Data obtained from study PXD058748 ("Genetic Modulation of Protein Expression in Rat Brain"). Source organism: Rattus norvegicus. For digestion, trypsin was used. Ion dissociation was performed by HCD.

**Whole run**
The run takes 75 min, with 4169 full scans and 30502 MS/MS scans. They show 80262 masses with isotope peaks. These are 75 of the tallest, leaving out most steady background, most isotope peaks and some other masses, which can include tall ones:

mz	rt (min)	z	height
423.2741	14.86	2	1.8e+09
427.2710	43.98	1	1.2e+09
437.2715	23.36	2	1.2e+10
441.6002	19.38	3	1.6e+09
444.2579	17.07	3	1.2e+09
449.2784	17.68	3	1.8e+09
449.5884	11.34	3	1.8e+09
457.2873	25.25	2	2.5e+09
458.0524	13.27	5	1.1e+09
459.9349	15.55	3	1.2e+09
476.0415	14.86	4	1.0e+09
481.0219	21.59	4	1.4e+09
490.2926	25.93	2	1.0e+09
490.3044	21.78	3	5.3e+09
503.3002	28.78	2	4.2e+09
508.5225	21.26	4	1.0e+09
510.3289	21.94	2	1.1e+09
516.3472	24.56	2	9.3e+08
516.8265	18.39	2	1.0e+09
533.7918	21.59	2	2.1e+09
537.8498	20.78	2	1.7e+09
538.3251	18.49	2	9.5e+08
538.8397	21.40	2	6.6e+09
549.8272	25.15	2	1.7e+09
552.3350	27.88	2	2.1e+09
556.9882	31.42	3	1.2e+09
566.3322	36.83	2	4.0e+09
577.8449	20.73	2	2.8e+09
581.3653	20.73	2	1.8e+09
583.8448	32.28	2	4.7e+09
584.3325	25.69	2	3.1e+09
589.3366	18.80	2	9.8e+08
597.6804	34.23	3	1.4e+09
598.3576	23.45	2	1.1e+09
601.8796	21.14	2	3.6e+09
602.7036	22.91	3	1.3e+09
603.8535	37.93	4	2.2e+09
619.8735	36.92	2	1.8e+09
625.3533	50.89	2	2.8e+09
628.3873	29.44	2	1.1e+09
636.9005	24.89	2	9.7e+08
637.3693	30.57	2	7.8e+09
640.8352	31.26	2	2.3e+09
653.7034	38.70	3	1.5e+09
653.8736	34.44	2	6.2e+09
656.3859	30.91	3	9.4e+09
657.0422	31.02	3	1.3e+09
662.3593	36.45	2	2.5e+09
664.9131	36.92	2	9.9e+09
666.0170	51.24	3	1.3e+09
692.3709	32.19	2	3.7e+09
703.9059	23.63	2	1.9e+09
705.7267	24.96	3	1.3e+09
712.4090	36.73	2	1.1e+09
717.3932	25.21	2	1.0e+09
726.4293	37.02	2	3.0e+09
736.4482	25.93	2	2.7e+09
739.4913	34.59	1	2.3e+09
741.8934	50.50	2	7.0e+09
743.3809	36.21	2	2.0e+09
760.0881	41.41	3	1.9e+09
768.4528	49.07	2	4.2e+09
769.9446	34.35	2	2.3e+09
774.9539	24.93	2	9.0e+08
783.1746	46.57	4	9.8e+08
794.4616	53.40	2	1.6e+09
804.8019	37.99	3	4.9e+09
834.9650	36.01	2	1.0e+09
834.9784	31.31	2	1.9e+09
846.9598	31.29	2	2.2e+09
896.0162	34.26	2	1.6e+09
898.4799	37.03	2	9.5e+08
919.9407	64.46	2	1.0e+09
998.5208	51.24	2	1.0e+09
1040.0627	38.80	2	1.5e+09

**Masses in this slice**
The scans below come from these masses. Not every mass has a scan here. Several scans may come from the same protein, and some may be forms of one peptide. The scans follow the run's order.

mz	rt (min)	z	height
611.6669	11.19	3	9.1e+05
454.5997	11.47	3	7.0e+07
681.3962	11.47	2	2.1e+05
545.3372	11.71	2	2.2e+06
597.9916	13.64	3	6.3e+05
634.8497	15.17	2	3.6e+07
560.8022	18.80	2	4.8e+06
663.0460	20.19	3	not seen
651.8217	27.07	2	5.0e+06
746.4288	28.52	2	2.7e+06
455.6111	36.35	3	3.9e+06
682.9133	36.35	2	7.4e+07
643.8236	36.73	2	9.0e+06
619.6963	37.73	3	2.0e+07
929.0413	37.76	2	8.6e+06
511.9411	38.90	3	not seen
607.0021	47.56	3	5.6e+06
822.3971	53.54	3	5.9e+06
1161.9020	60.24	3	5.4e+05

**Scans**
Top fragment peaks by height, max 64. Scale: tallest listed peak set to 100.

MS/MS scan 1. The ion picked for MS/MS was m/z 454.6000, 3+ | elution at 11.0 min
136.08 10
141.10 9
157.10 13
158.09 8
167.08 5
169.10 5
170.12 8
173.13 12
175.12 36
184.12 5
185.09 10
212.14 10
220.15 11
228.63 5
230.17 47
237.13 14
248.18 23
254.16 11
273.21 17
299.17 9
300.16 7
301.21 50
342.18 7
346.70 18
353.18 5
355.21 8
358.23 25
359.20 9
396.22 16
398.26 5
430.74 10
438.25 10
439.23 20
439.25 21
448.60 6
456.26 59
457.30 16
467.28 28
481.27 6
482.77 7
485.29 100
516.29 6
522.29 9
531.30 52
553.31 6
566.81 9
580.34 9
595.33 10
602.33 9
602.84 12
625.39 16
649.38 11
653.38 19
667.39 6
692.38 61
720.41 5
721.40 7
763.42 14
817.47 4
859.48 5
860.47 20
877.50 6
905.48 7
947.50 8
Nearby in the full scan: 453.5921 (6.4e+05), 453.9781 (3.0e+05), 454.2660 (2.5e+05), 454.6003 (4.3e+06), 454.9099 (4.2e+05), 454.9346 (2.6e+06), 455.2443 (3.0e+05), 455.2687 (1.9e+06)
Proposed peptides: {"[TMT6plex]-APSPAPRPPSR": "99%"}
Source protein: G protein-regulated inducer of neurite outgrowth 1 (Gprin1, A0A8I6AJM0)
Identified fragments: 175.12 [y1], 359.20 [y3], 456.26 [y4], 228.63 [y4++], 355.21 [y6++], 877.50 [y8], 439.25 [y8++], 482.77 [y9++], 531.30 [y10++], 301.21 [b1], 398.26 [b2], 485.29 [b3], 653.38 [b5], 158.09 [y1-NH3], 342.18 [y3-NH3], 438.25 [y4-H2O], 439.23 [y4-NH3], 595.33 [y5-NH3], 692.38 [y6-NH3], 346.70 [y6-NH3++], 763.42 [y7-NH3], 860.47 [y8-NH3], 430.74 [y8-NH3++], 947.50 [y9-NH3], 522.29 [y10-H2O++], 467.28 [b3-H2O], 273.21 [a1], 457.30 [a3], 625.39 [a5], 448.60 [parent-H2O+++], 141.10 [internal PA-CO], 157.10 [internal PS-CO], 167.08 [internal PS-H2O], 169.10 [internal PA], 185.09 [internal PS], 254.16 [internal PR], 353.18 [internal PSPA], 230.17 [cleaved tag]

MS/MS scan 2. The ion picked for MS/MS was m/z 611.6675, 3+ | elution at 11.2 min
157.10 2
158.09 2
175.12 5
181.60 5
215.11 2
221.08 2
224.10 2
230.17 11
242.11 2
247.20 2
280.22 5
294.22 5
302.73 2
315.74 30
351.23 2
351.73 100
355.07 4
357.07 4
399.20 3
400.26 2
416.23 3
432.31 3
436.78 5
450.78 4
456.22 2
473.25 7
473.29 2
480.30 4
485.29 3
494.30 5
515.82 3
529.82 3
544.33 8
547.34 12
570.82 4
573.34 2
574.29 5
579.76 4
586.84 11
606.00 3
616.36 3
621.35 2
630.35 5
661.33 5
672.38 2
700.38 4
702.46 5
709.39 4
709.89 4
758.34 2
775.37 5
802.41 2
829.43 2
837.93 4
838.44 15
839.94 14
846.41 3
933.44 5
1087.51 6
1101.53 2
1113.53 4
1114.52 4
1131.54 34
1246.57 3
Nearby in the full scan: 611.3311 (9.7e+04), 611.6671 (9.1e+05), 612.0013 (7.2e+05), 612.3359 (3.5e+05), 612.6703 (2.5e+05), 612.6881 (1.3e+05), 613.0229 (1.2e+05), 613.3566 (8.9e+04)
Proposed peptides: {"[TMT6plex]-K[TMT6plex]DPTSANSTGPSGR": "99%"}
Source protein: G protein-regulated inducer of neurite outgrowth 1 (Gprin1, A0A8I6AJM0)
Identified fragments: 175.12 [y1], 416.23 [y4], 473.25 [y5], 574.29 [y6], 661.33 [y7], 775.37 [y8], 846.41 [y9], 933.44 [y10], 1131.54 [y12], 1246.57 [y13], 294.22 [b1++], 702.46 [b2], 351.73 [b2++], 400.26 [b3++], 450.78 [b4++], 494.30 [b5++], 529.82 [b6++], 586.84 [b7++], 630.35 [b8++], 709.39 [b10++], 158.09 [y1-NH3], 215.11 [y2-NH3], 399.20 [y4-NH3], 456.22 [y5-NH3], 758.34 [y8-NH3], 1113.53 [y12-H2O], 1114.52 [y12-NH3], 485.29 [b5-H2O++], 621.35 [b8-H2O++], 700.38 [b10-H2O++], 606.00 [parent-NH3+++], 224.10 [internal GPS-H2O], 242.11 [internal GPS], 230.17 [cleaved tag], 709.89 [b10++ M+1]

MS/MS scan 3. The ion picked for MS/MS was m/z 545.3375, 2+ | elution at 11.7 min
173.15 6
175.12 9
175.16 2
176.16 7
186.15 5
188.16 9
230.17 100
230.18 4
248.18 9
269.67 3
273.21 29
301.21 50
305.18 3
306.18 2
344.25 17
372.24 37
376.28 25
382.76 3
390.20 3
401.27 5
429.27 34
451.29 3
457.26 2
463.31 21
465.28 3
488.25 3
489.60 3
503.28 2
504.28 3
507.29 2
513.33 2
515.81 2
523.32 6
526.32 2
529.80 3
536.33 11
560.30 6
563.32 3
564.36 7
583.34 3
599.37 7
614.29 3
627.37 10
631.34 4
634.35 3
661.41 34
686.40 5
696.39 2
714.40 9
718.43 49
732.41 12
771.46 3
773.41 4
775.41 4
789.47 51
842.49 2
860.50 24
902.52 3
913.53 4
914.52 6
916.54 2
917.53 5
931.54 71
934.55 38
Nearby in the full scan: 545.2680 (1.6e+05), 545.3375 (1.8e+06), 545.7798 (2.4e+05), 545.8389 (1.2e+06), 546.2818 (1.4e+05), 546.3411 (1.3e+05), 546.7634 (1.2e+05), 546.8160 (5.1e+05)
Proposed peptides: {"[TMT6plex]-AAGPTSK[TMT6plex]": "99%"}
Source protein: NADH dehydrogenase [ubiquinone] flavoprotein 3, mitochondrial (Ndufv3, Q6PCU8)
Identified fragments: 376.28 [y1], 463.31 [y2], 564.36 [y3], 661.41 [y4], 718.43 [y5], 789.47 [y6], 301.21 [b1], 372.24 [b2], 429.27 [b3], 526.32 [b4], 627.37 [b5], 714.40 [b6], 771.46 [y6-H2O], 696.39 [b6-H2O], 273.21 [a1], 344.25 [a2], 401.27 [a3], 599.37 [a5], 686.40 [a6], 536.33 [parent-H2O++], 230.17 [cleaved tag]

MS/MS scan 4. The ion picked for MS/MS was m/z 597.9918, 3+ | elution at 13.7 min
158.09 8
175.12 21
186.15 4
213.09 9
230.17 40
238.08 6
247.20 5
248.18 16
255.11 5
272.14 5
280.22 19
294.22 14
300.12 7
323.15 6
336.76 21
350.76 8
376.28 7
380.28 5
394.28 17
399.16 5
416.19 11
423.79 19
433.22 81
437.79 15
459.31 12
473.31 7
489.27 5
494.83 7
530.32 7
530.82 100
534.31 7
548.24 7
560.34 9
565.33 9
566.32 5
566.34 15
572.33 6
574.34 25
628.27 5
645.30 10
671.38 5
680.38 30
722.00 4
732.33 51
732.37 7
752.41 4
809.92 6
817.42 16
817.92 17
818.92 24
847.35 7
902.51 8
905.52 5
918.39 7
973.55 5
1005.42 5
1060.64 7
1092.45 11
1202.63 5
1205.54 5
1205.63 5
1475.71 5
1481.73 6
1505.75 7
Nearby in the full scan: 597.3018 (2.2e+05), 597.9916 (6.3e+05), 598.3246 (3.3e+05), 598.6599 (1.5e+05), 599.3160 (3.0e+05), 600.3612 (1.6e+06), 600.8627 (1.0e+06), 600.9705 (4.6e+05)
Proposed peptides: {"[TMT6plex]-K[TMT6plex]LSSADSPDSGNR": "99%"}
Source protein: Enhancer trap locus 4 (Etl4, A0A8I6GEH8)
Identified fragments: 175.12 [y1], 433.22 [y4], 548.24 [y5], 645.30 [y6], 323.15 [y6++], 732.33 [y7], 847.35 [y8], 918.39 [y9], 1005.42 [y10], 1092.45 [y11], 1205.54 [y12], 294.22 [b1++], 350.76 [b2++], 394.28 [b3++], 437.79 [b4++], 473.31 [b5++], 1060.64 [b6], 530.82 [b6++], 574.34 [b7++], 680.38 [b9++], 752.41 [b11++], 158.09 [y1-NH3], 272.14 [y2-NH3], 416.19 [y4-NH3], 628.27 [y6-NH3], 565.33 [b7-H2O++], 671.38 [b9-H2O++], 213.09 [internal PD], 300.12 [internal DSP], 230.17 [cleaved tag]

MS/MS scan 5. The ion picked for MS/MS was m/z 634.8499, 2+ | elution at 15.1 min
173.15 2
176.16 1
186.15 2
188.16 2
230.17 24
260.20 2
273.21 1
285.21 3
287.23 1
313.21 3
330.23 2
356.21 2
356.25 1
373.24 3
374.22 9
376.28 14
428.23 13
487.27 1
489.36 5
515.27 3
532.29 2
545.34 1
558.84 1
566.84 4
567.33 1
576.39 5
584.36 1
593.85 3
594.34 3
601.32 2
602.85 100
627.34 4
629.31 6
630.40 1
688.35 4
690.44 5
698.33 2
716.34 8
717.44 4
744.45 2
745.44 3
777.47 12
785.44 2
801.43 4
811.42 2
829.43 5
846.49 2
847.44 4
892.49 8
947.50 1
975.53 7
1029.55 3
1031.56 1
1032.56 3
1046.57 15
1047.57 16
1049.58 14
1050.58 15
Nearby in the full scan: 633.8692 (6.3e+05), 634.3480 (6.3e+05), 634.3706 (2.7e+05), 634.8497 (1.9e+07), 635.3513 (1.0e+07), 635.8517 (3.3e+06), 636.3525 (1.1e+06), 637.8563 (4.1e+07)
Proposed peptides: {"[TMT6plex]-M[Oxidation]DSNSLK[TMT6plex]": "90%"}
Source protein: G protein-regulated inducer of neurite outgrowth 1 (Gprin1, A0A8I6AJM0)
Identified fragments: 376.28 [y1], 489.36 [y2], 576.39 [y3], 690.44 [y4], 777.47 [y5], 892.49 [y6], 428.23 [b2-CH4SO], 515.27 [b3-CH4SO], 629.31 [b4-CH4SO], 716.34 [b5-CH4SO], 829.43 [b6-CH4SO], 602.85 [parent-CH4SO++], 230.17 [cleaved tag]

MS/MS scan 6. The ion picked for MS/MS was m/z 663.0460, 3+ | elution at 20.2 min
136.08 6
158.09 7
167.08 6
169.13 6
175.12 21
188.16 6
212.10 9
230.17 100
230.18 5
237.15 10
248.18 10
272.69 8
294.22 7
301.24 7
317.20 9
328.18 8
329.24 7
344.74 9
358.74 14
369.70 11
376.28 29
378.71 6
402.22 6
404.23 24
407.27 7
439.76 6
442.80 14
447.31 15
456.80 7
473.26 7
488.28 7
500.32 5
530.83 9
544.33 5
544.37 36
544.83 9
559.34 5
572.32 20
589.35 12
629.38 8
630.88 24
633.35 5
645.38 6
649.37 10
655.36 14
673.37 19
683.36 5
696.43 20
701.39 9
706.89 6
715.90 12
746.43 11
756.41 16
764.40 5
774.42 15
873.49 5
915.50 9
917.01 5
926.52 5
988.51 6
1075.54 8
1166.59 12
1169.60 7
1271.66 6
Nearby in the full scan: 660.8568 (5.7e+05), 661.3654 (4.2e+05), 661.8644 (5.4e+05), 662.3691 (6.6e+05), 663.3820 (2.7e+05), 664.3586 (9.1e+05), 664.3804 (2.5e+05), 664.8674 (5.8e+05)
Proposed peptides: {"[TMT6plex]-K[TMT6plex]EPVSTGESGPVSVR": "99%"}
Source protein: G protein-regulated inducer of neurite outgrowth 1 (Gprin1, A0A8I6AJM0)
Identified fragments: 175.12 [y1], 701.39 [y7], 988.51 [y10], 1075.54 [y11], 1271.66 [y13], 294.22 [b1++], 358.74 [b2++], 407.27 [b3++], 456.80 [b4++], 500.32 [b5++], 715.90 [b10++], 158.09 [y1-NH3], 706.89 [b10-H2O++], 230.17 [cleaved tag]

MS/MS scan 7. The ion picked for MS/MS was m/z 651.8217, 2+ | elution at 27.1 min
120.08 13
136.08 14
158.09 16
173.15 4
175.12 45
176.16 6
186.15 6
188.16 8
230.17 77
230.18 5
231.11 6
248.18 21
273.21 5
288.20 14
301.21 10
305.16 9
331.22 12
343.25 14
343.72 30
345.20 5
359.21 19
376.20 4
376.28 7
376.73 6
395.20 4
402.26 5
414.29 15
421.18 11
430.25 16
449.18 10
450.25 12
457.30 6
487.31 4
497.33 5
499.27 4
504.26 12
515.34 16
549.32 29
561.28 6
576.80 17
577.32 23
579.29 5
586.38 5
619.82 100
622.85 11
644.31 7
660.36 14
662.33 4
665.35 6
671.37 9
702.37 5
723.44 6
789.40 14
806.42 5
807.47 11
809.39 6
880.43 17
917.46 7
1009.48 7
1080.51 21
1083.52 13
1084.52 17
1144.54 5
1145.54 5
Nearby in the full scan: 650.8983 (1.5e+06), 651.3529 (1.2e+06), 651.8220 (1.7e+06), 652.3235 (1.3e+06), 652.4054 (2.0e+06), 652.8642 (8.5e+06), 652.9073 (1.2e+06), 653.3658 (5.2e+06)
Proposed peptides: {"[TMT6plex]-EAFM[Oxidation]EQFR": "99%"}
Source protein: Tubulin gamma-1 chain (Tubg1, P83888)
Identified fragments: 175.12 [y1], 450.25 [y3], 579.29 [y4], 359.21 [b1], 430.25 [b2], 577.32 [b3], 158.09 [y1-NH3], 305.16 [y2-NH3], 561.28 [y4-H2O], 662.33 [y5-CH4SO], 809.39 [y6-CH4SO], 880.43 [y7-CH4SO], 660.36 [b4-CH4SO], 789.40 [b5-CH4SO], 917.46 [b6-CH4SO], 331.22 [a1], 402.26 [a2], 549.32 [a3], 619.82 [parent-CH4SO++], 120.08 [imm F], 230.17 [cleaved tag]

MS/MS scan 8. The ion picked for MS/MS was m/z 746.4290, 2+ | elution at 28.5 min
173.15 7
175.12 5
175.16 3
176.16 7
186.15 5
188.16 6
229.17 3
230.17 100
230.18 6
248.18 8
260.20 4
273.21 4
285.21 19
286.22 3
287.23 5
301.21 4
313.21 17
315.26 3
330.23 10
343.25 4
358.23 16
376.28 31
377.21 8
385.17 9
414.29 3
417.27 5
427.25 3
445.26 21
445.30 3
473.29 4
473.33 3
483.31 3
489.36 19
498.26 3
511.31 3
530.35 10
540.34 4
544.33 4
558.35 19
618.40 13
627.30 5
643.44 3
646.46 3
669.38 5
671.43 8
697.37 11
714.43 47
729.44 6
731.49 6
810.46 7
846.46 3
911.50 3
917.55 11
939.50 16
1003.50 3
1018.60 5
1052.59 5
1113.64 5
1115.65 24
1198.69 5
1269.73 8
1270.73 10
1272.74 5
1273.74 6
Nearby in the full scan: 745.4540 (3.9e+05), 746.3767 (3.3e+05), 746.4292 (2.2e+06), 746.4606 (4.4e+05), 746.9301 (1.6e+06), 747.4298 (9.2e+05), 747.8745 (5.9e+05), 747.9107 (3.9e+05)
Proposed peptides: {"[TMT6plex]-M[Oxidation]PTGEIEIK[TMT6plex]": "99%"}
Source protein: Aspartate--tRNA ligase, mitochondrial (Dars2, Q3KRD0)
Identified fragments: 376.28 [y1], 489.36 [y2], 618.40 [y3], 731.49 [y4], 917.55 [y6], 1018.60 [y7], 1115.65 [y8], 377.21 [b1], 1003.50 [b7], 511.31 [b3-CH4SO], 697.37 [b5-CH4SO], 810.46 [b6-CH4SO], 939.50 [b7-CH4SO], 1052.59 [b8-CH4SO], 714.43 [parent-CH4SO++], 230.17 [cleaved tag]

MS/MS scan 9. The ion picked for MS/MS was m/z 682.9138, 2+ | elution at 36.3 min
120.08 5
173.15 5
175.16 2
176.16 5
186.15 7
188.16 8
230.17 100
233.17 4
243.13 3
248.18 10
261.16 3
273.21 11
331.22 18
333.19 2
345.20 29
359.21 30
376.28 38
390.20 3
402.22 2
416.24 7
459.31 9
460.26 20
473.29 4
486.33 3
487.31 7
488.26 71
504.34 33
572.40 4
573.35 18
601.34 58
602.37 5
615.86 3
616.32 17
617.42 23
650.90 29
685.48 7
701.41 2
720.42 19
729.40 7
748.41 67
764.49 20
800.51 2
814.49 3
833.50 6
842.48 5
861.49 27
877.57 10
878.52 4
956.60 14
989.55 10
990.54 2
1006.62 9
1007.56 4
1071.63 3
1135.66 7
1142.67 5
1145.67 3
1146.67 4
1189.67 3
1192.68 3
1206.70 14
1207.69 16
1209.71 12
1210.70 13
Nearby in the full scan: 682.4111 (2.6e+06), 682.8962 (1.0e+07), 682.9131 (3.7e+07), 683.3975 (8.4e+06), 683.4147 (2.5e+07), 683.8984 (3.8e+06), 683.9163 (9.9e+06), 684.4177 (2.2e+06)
Proposed peptides: {"[TMT6plex]-EELFIQK[TMT6plex]": "99%"}
Source protein: Serine/threonine-protein phosphatase 2A 56 kDa regulatory subunit (Ppp2r5d, A0A8I6A6K6)
Identified fragments: 376.28 [y1], 504.34 [y2], 617.42 [y3], 764.49 [y4], 877.57 [y5], 1006.62 [y6], 359.21 [b1], 488.26 [b2], 601.34 [b3], 748.41 [b4], 861.49 [b5], 989.55 [b6], 486.33 [y2-H2O], 487.31 [y2-NH3], 331.22 [a1], 460.26 [a2], 573.35 [a3], 720.42 [a4], 833.50 [a5], 233.17 [internal LF-CO], 243.13 [internal EL], 261.16 [internal LF], 390.20 [internal ELF], 120.08 [imm F], 230.17 [cleaved tag]

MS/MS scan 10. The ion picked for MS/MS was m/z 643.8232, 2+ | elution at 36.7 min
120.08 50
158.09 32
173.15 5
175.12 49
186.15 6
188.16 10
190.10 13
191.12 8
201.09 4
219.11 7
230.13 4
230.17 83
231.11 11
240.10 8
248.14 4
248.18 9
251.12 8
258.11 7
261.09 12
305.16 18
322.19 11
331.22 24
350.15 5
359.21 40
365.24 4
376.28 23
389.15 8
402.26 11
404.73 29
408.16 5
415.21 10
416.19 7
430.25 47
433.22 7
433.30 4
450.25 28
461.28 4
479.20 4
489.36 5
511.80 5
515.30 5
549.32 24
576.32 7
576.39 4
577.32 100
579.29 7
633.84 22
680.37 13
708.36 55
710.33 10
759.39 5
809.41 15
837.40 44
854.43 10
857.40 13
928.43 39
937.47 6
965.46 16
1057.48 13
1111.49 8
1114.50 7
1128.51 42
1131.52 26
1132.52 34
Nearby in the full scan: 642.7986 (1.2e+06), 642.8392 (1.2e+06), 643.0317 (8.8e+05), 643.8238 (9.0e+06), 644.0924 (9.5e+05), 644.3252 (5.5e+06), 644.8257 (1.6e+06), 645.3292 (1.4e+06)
Relative to scan 7, the neutral mass is about 16.00 Da lighter. Shared peaks include that scan's b1, b2, b3, y1, y3 and y4.
Proposed peptides: {"[TMT6plex]-EAFMEQFR": "99%"}
Source protein: Tubulin gamma-1 chain (Tubg1, P83888)
Identified fragments: 175.12 [y1], 322.19 [y2], 450.25 [y3], 579.29 [y4], 710.33 [y5], 857.40 [y6], 928.43 [y7], 359.21 [b1], 430.25 [b2], 577.32 [b3], 708.36 [b4], 837.40 [b5], 965.46 [b6], 158.09 [y1-NH3], 305.16 [y2-NH3], 433.22 [y3-NH3], 331.22 [a1], 402.26 [a2], 549.32 [a3], 680.37 [a4], 809.41 [a5], 937.47 [a6], 191.12 [internal AF-CO], 219.11 [internal AF], 240.10 [internal EQ-H2O], 258.11 [internal EQ], 261.09 [internal ME], 350.15 [internal AFM], 389.15 [internal MEQ], 408.16 [internal FME], 479.20 [internal AFME], 120.08 [imm F], 230.17 [cleaved tag]

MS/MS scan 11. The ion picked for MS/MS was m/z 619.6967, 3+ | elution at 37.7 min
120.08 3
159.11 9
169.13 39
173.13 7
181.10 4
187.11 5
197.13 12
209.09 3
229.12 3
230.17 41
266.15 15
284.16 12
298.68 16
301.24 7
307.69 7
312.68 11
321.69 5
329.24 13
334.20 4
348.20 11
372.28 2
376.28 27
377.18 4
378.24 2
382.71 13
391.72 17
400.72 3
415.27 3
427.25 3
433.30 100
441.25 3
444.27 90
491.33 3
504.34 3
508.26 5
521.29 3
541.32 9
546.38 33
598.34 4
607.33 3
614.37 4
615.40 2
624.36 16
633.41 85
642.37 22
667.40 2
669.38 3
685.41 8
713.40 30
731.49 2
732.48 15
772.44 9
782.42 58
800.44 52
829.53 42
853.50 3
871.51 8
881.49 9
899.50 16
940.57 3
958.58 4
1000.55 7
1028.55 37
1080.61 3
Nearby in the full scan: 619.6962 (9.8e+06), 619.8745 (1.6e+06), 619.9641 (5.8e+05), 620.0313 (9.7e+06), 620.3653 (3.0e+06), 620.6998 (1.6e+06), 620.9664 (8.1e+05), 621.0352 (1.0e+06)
Proposed peptides: {"[TMT6plex]-VDPTASVEPVSLGK[TMT6plex]": "99%"}
Source protein: G protein-regulated inducer of neurite outgrowth 1 (Gprin1, A0A8I6AJM0)
Identified fragments: 376.28 [y1], 433.30 [y2], 546.38 [y3], 633.41 [y4], 732.48 [y5], 829.53 [y6], 415.27 [y6++], 958.58 [y7], 329.24 [b1], 444.27 [b2], 541.32 [b3], 642.37 [b4], 713.40 [b5], 800.44 [b6], 899.50 [b7], 1028.55 [b8], 615.40 [y4-H2O], 940.57 [y7-H2O], 624.36 [b4-H2O], 782.42 [b6-H2O], 881.49 [b7-H2O], 301.24 [a1], 614.37 [a4], 685.41 [a5], 772.44 [a6], 871.51 [a7], 1000.55 [a8], 159.11 [internal SV-CO], 169.13 [internal PV-CO], 187.11 [internal SV], 197.13 [internal PV], 229.12 [internal VE], 266.15 [internal PVS-H2O], 284.16 [internal PVS], 230.17 [cleaved tag]

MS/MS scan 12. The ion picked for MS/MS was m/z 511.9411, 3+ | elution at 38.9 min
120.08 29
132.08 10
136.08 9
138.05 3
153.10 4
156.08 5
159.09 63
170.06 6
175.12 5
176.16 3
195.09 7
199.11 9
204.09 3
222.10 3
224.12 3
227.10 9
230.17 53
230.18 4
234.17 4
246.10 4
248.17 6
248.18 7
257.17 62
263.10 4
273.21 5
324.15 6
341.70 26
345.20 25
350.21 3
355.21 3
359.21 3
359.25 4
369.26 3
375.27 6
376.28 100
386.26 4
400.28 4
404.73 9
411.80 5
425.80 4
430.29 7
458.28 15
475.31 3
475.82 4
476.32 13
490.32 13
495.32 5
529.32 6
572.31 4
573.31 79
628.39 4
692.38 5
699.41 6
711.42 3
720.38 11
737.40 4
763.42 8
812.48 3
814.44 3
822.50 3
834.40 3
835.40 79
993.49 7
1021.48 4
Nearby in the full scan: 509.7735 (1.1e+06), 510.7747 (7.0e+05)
Proposed peptides: {"[TMT6plex]-DLDFDWHK[TMT6plex]": "99%"}
Source protein: Dystonin (Dst, A0A8I5ZQD4)
Identified fragments: 376.28 [y1], 257.17 [y2++], 699.41 [y3], 350.21 [y3++], 814.44 [y4], 345.20 [b1], 458.28 [b2], 573.31 [b3], 720.38 [b4], 835.40 [b5], 1021.48 [b6], 359.25 [y1-NH3], 341.70 [y3-NH3++], 430.29 [a2], 692.38 [a4], 993.49 [a6], 263.10 [internal DF], 324.15 [internal WH], 120.08 [imm F], 159.09 [imm W], 230.17 [cleaved tag]

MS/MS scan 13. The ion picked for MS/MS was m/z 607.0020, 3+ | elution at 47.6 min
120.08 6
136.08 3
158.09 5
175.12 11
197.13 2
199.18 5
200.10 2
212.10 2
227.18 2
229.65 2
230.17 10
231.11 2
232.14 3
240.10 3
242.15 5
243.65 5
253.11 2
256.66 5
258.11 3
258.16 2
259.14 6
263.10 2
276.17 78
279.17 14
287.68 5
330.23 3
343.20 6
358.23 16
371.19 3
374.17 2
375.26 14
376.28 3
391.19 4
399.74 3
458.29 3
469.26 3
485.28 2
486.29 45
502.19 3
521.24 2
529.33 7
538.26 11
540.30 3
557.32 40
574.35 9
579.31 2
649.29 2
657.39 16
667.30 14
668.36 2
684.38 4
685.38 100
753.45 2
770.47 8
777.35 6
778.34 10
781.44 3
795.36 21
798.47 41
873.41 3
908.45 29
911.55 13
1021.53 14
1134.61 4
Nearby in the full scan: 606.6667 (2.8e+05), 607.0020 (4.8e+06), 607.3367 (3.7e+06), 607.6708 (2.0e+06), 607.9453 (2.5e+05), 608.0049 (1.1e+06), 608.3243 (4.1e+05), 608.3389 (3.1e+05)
Proposed peptides: {"[TMT6plex]-QQAQILLQEFDTR": "99%"}
Source protein: Dystonin (Dst, A0A8I5ZQD4)
Identified fragments: 175.12 [y1], 276.17 [y2], 391.19 [y3], 538.26 [y4], 667.30 [y5], 795.36 [y6], 908.45 [y7], 1021.53 [y8], 1134.61 [y9], 358.23 [b1], 486.29 [b2], 557.32 [b3], 685.38 [b4], 798.47 [b5], 911.55 [b6], 158.09 [y1-NH3], 258.16 [y2-H2O], 259.14 [y2-NH3], 374.17 [y3-NH3], 521.24 [y4-NH3], 649.29 [y5-H2O], 777.35 [y6-H2O], 778.34 [y6-NH3], 469.26 [b2-NH3], 540.30 [b3-NH3], 668.36 [b4-NH3], 781.44 [b5-NH3], 330.23 [a1], 458.29 [a2], 529.33 [a3], 657.39 [a4], 770.47 [a5], 199.18 [internal IL-CO], 200.10 [internal QA], 227.18 [internal IL], 240.10 [internal QE-H2O], 242.15 [internal QI], 258.11 [internal QE], 263.10 [internal FD], 371.19 [internal LQE], 120.08 [imm F], 230.17 [cleaved tag]

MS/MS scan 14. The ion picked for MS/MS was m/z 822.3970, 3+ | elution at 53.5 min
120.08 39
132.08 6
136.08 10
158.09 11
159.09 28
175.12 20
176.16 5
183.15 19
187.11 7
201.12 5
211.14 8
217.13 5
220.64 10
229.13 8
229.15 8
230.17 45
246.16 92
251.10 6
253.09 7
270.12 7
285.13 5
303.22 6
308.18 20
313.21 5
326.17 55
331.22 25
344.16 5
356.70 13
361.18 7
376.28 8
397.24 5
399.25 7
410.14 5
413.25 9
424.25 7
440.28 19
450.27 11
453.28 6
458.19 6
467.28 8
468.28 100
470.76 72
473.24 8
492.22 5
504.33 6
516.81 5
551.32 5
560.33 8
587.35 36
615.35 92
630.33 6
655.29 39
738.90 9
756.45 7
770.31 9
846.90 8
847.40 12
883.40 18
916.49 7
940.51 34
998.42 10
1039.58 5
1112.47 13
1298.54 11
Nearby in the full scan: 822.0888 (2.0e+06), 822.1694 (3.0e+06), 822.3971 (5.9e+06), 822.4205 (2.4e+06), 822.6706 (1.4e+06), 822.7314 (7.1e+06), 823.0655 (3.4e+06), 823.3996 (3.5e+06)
Proposed peptides: {"[TMT6plex]-THFPLDVQWNDLDYMDAR": "99%"}
Source protein: Lysosomal alpha-glucosidase (Gaa, Q6P7A9)
Identified fragments: 175.12 [y1], 246.16 [y2], 361.18 [y3], 492.22 [y4], 655.29 [y5], 770.31 [y6], 883.40 [y7], 998.42 [y8], 1112.47 [y9], 1298.54 [y10], 331.22 [b1], 468.28 [b2], 615.35 [b3], 308.18 [b3++], 356.70 [b4++], 413.25 [b5++], 940.51 [b6], 470.76 [b6++], 1039.58 [b7], 158.09 [y1-NH3], 229.13 [y2-NH3], 344.16 [y3-NH3], 450.27 [b2-H2O], 303.22 [a1], 440.28 [a2], 587.35 [a3], 183.15 [internal PL-CO], 211.14 [internal PL], 285.13 [internal HF], 326.17 [internal PLD], 410.14 [internal DYM], 458.19 [internal NDLD], 473.24 [internal FPLD], 120.08 [imm F], 136.08 [imm Y], 159.09 [imm W], 230.17 [cleaved tag]

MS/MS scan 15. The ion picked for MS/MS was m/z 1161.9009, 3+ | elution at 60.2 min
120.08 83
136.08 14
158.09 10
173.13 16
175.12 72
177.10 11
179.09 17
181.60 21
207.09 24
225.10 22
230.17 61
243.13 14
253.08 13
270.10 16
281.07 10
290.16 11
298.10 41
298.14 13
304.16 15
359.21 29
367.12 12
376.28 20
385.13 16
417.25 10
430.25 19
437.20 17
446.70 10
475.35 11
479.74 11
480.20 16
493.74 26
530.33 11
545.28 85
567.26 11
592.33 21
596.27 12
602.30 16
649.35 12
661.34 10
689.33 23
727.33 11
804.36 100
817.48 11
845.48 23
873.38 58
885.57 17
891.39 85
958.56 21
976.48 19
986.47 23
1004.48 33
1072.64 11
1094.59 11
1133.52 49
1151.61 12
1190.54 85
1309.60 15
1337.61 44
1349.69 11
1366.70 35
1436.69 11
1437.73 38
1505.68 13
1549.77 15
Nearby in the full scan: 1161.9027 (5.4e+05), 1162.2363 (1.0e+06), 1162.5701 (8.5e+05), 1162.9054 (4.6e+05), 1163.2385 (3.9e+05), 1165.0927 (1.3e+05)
Proposed peptides: {"[TMT6plex]-EADGSDSLEGFVLC[Carbamidomethyl]HSIAGGTGSGLGSYLLER": "99%"}
Source protein: Tubulin gamma-1 chain (Tubg1, P83888)
Identified fragments: 175.12 [y1], 304.16 [y2], 417.25 [y3], 530.33 [y4], 1094.59 [y10], 1151.61 [y11], 1366.70 [y14], 1437.73 [y15], 359.21 [b1], 430.25 [b2], 545.28 [b3], 602.30 [b4], 689.33 [b5], 804.36 [b6], 891.39 [b7], 1004.48 [b8], 1133.52 [b9], 1190.54 [b10], 1337.61 [b11], 1436.69 [b12], 1549.77 [b13], 158.09 [y1-NH3], 873.38 [b7-H2O], 986.47 [b8-H2O], 661.34 [a5], 976.48 [a8], 207.09 [internal HS-H2O], 225.10 [internal HS], 243.13 [internal LE], 270.10 [internal C[Carbamidomethyl]H-CO], 298.10 [internal C[Carbamidomethyl]H], 367.12 [internal C[Carbamidomethyl]HS-H2O], 385.13 [internal C[Carbamidomethyl]HS], 120.08 [imm F], 136.08 [imm Y], 230.17 [cleaved tag]

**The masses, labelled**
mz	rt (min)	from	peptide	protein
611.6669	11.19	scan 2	[TMT6plex]-K[TMT6plex]DPTSANSTGPSGR	Gprin1
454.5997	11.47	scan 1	[TMT6plex]-APSPAPRPPSR	Gprin1
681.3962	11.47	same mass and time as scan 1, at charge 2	[TMT6plex]-APSPAPRPPSR	Gprin1
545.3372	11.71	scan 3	[TMT6plex]-AAGPTSK[TMT6plex]	Ndufv3
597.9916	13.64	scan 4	[TMT6plex]-K[TMT6plex]LSSADSPDSGNR	Etl4
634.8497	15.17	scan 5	[TMT6plex]-M[Oxidation]DSNSLK[TMT6plex]	Gprin1
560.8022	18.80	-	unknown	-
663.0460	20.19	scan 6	[TMT6plex]-K[TMT6plex]EPVSTGESGPVSVR	Gprin1
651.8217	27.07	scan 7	[TMT6plex]-EAFM[Oxidation]EQFR	Tubg1
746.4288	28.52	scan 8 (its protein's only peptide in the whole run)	[TMT6plex]-M[Oxidation]PTGEIEIK[TMT6plex]	Dars2 (rests on one peptide)
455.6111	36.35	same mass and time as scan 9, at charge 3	[TMT6plex]-EELFIQK[TMT6plex]	Ppp2r5d
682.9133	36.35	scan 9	[TMT6plex]-EELFIQK[TMT6plex]	Ppp2r5d
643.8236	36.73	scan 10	[TMT6plex]-EAFMEQFR	Tubg1
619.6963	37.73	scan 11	[TMT6plex]-VDPTASVEPVSLGK[TMT6plex]	Gprin1
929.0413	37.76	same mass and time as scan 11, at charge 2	[TMT6plex]-VDPTASVEPVSLGK[TMT6plex]	Gprin1
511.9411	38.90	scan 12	[TMT6plex]-DLDFDWHK[TMT6plex]	Dst
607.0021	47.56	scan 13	[TMT6plex]-QQAQILLQEFDTR	Dst
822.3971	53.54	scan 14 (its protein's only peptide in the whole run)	[TMT6plex]-THFPLDVQWNDLDYMDAR	Gaa (rests on one peptide)
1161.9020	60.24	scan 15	[TMT6plex]-EADGSDSLEGFVLC[Carbamidomethyl]HSIAGGTGSGLGSYLLER	Tubg1

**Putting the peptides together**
- Scans 1, 2, 5, 6 and 11: 5 peptides of G protein-regulated inducer of neurite outgrowth 1 (Gprin1, A0A8I6AJM0). These scans cover residues 100-106, 297-311, 329-342, 584-597 and 746-756 of its 914 residues.
- Scans 7, 10 and 15: 2 peptides of Tubulin gamma-1 chain (Tubg1, P83888). These scans cover residues 125-156 and 402-409 of its 451 residues.
- Scans 12 and 13: 2 peptides of Dystonin (Dst, A0A8I5ZQD4). These scans cover residues 1431-1438 and 4759-4771 of its 7701 residues.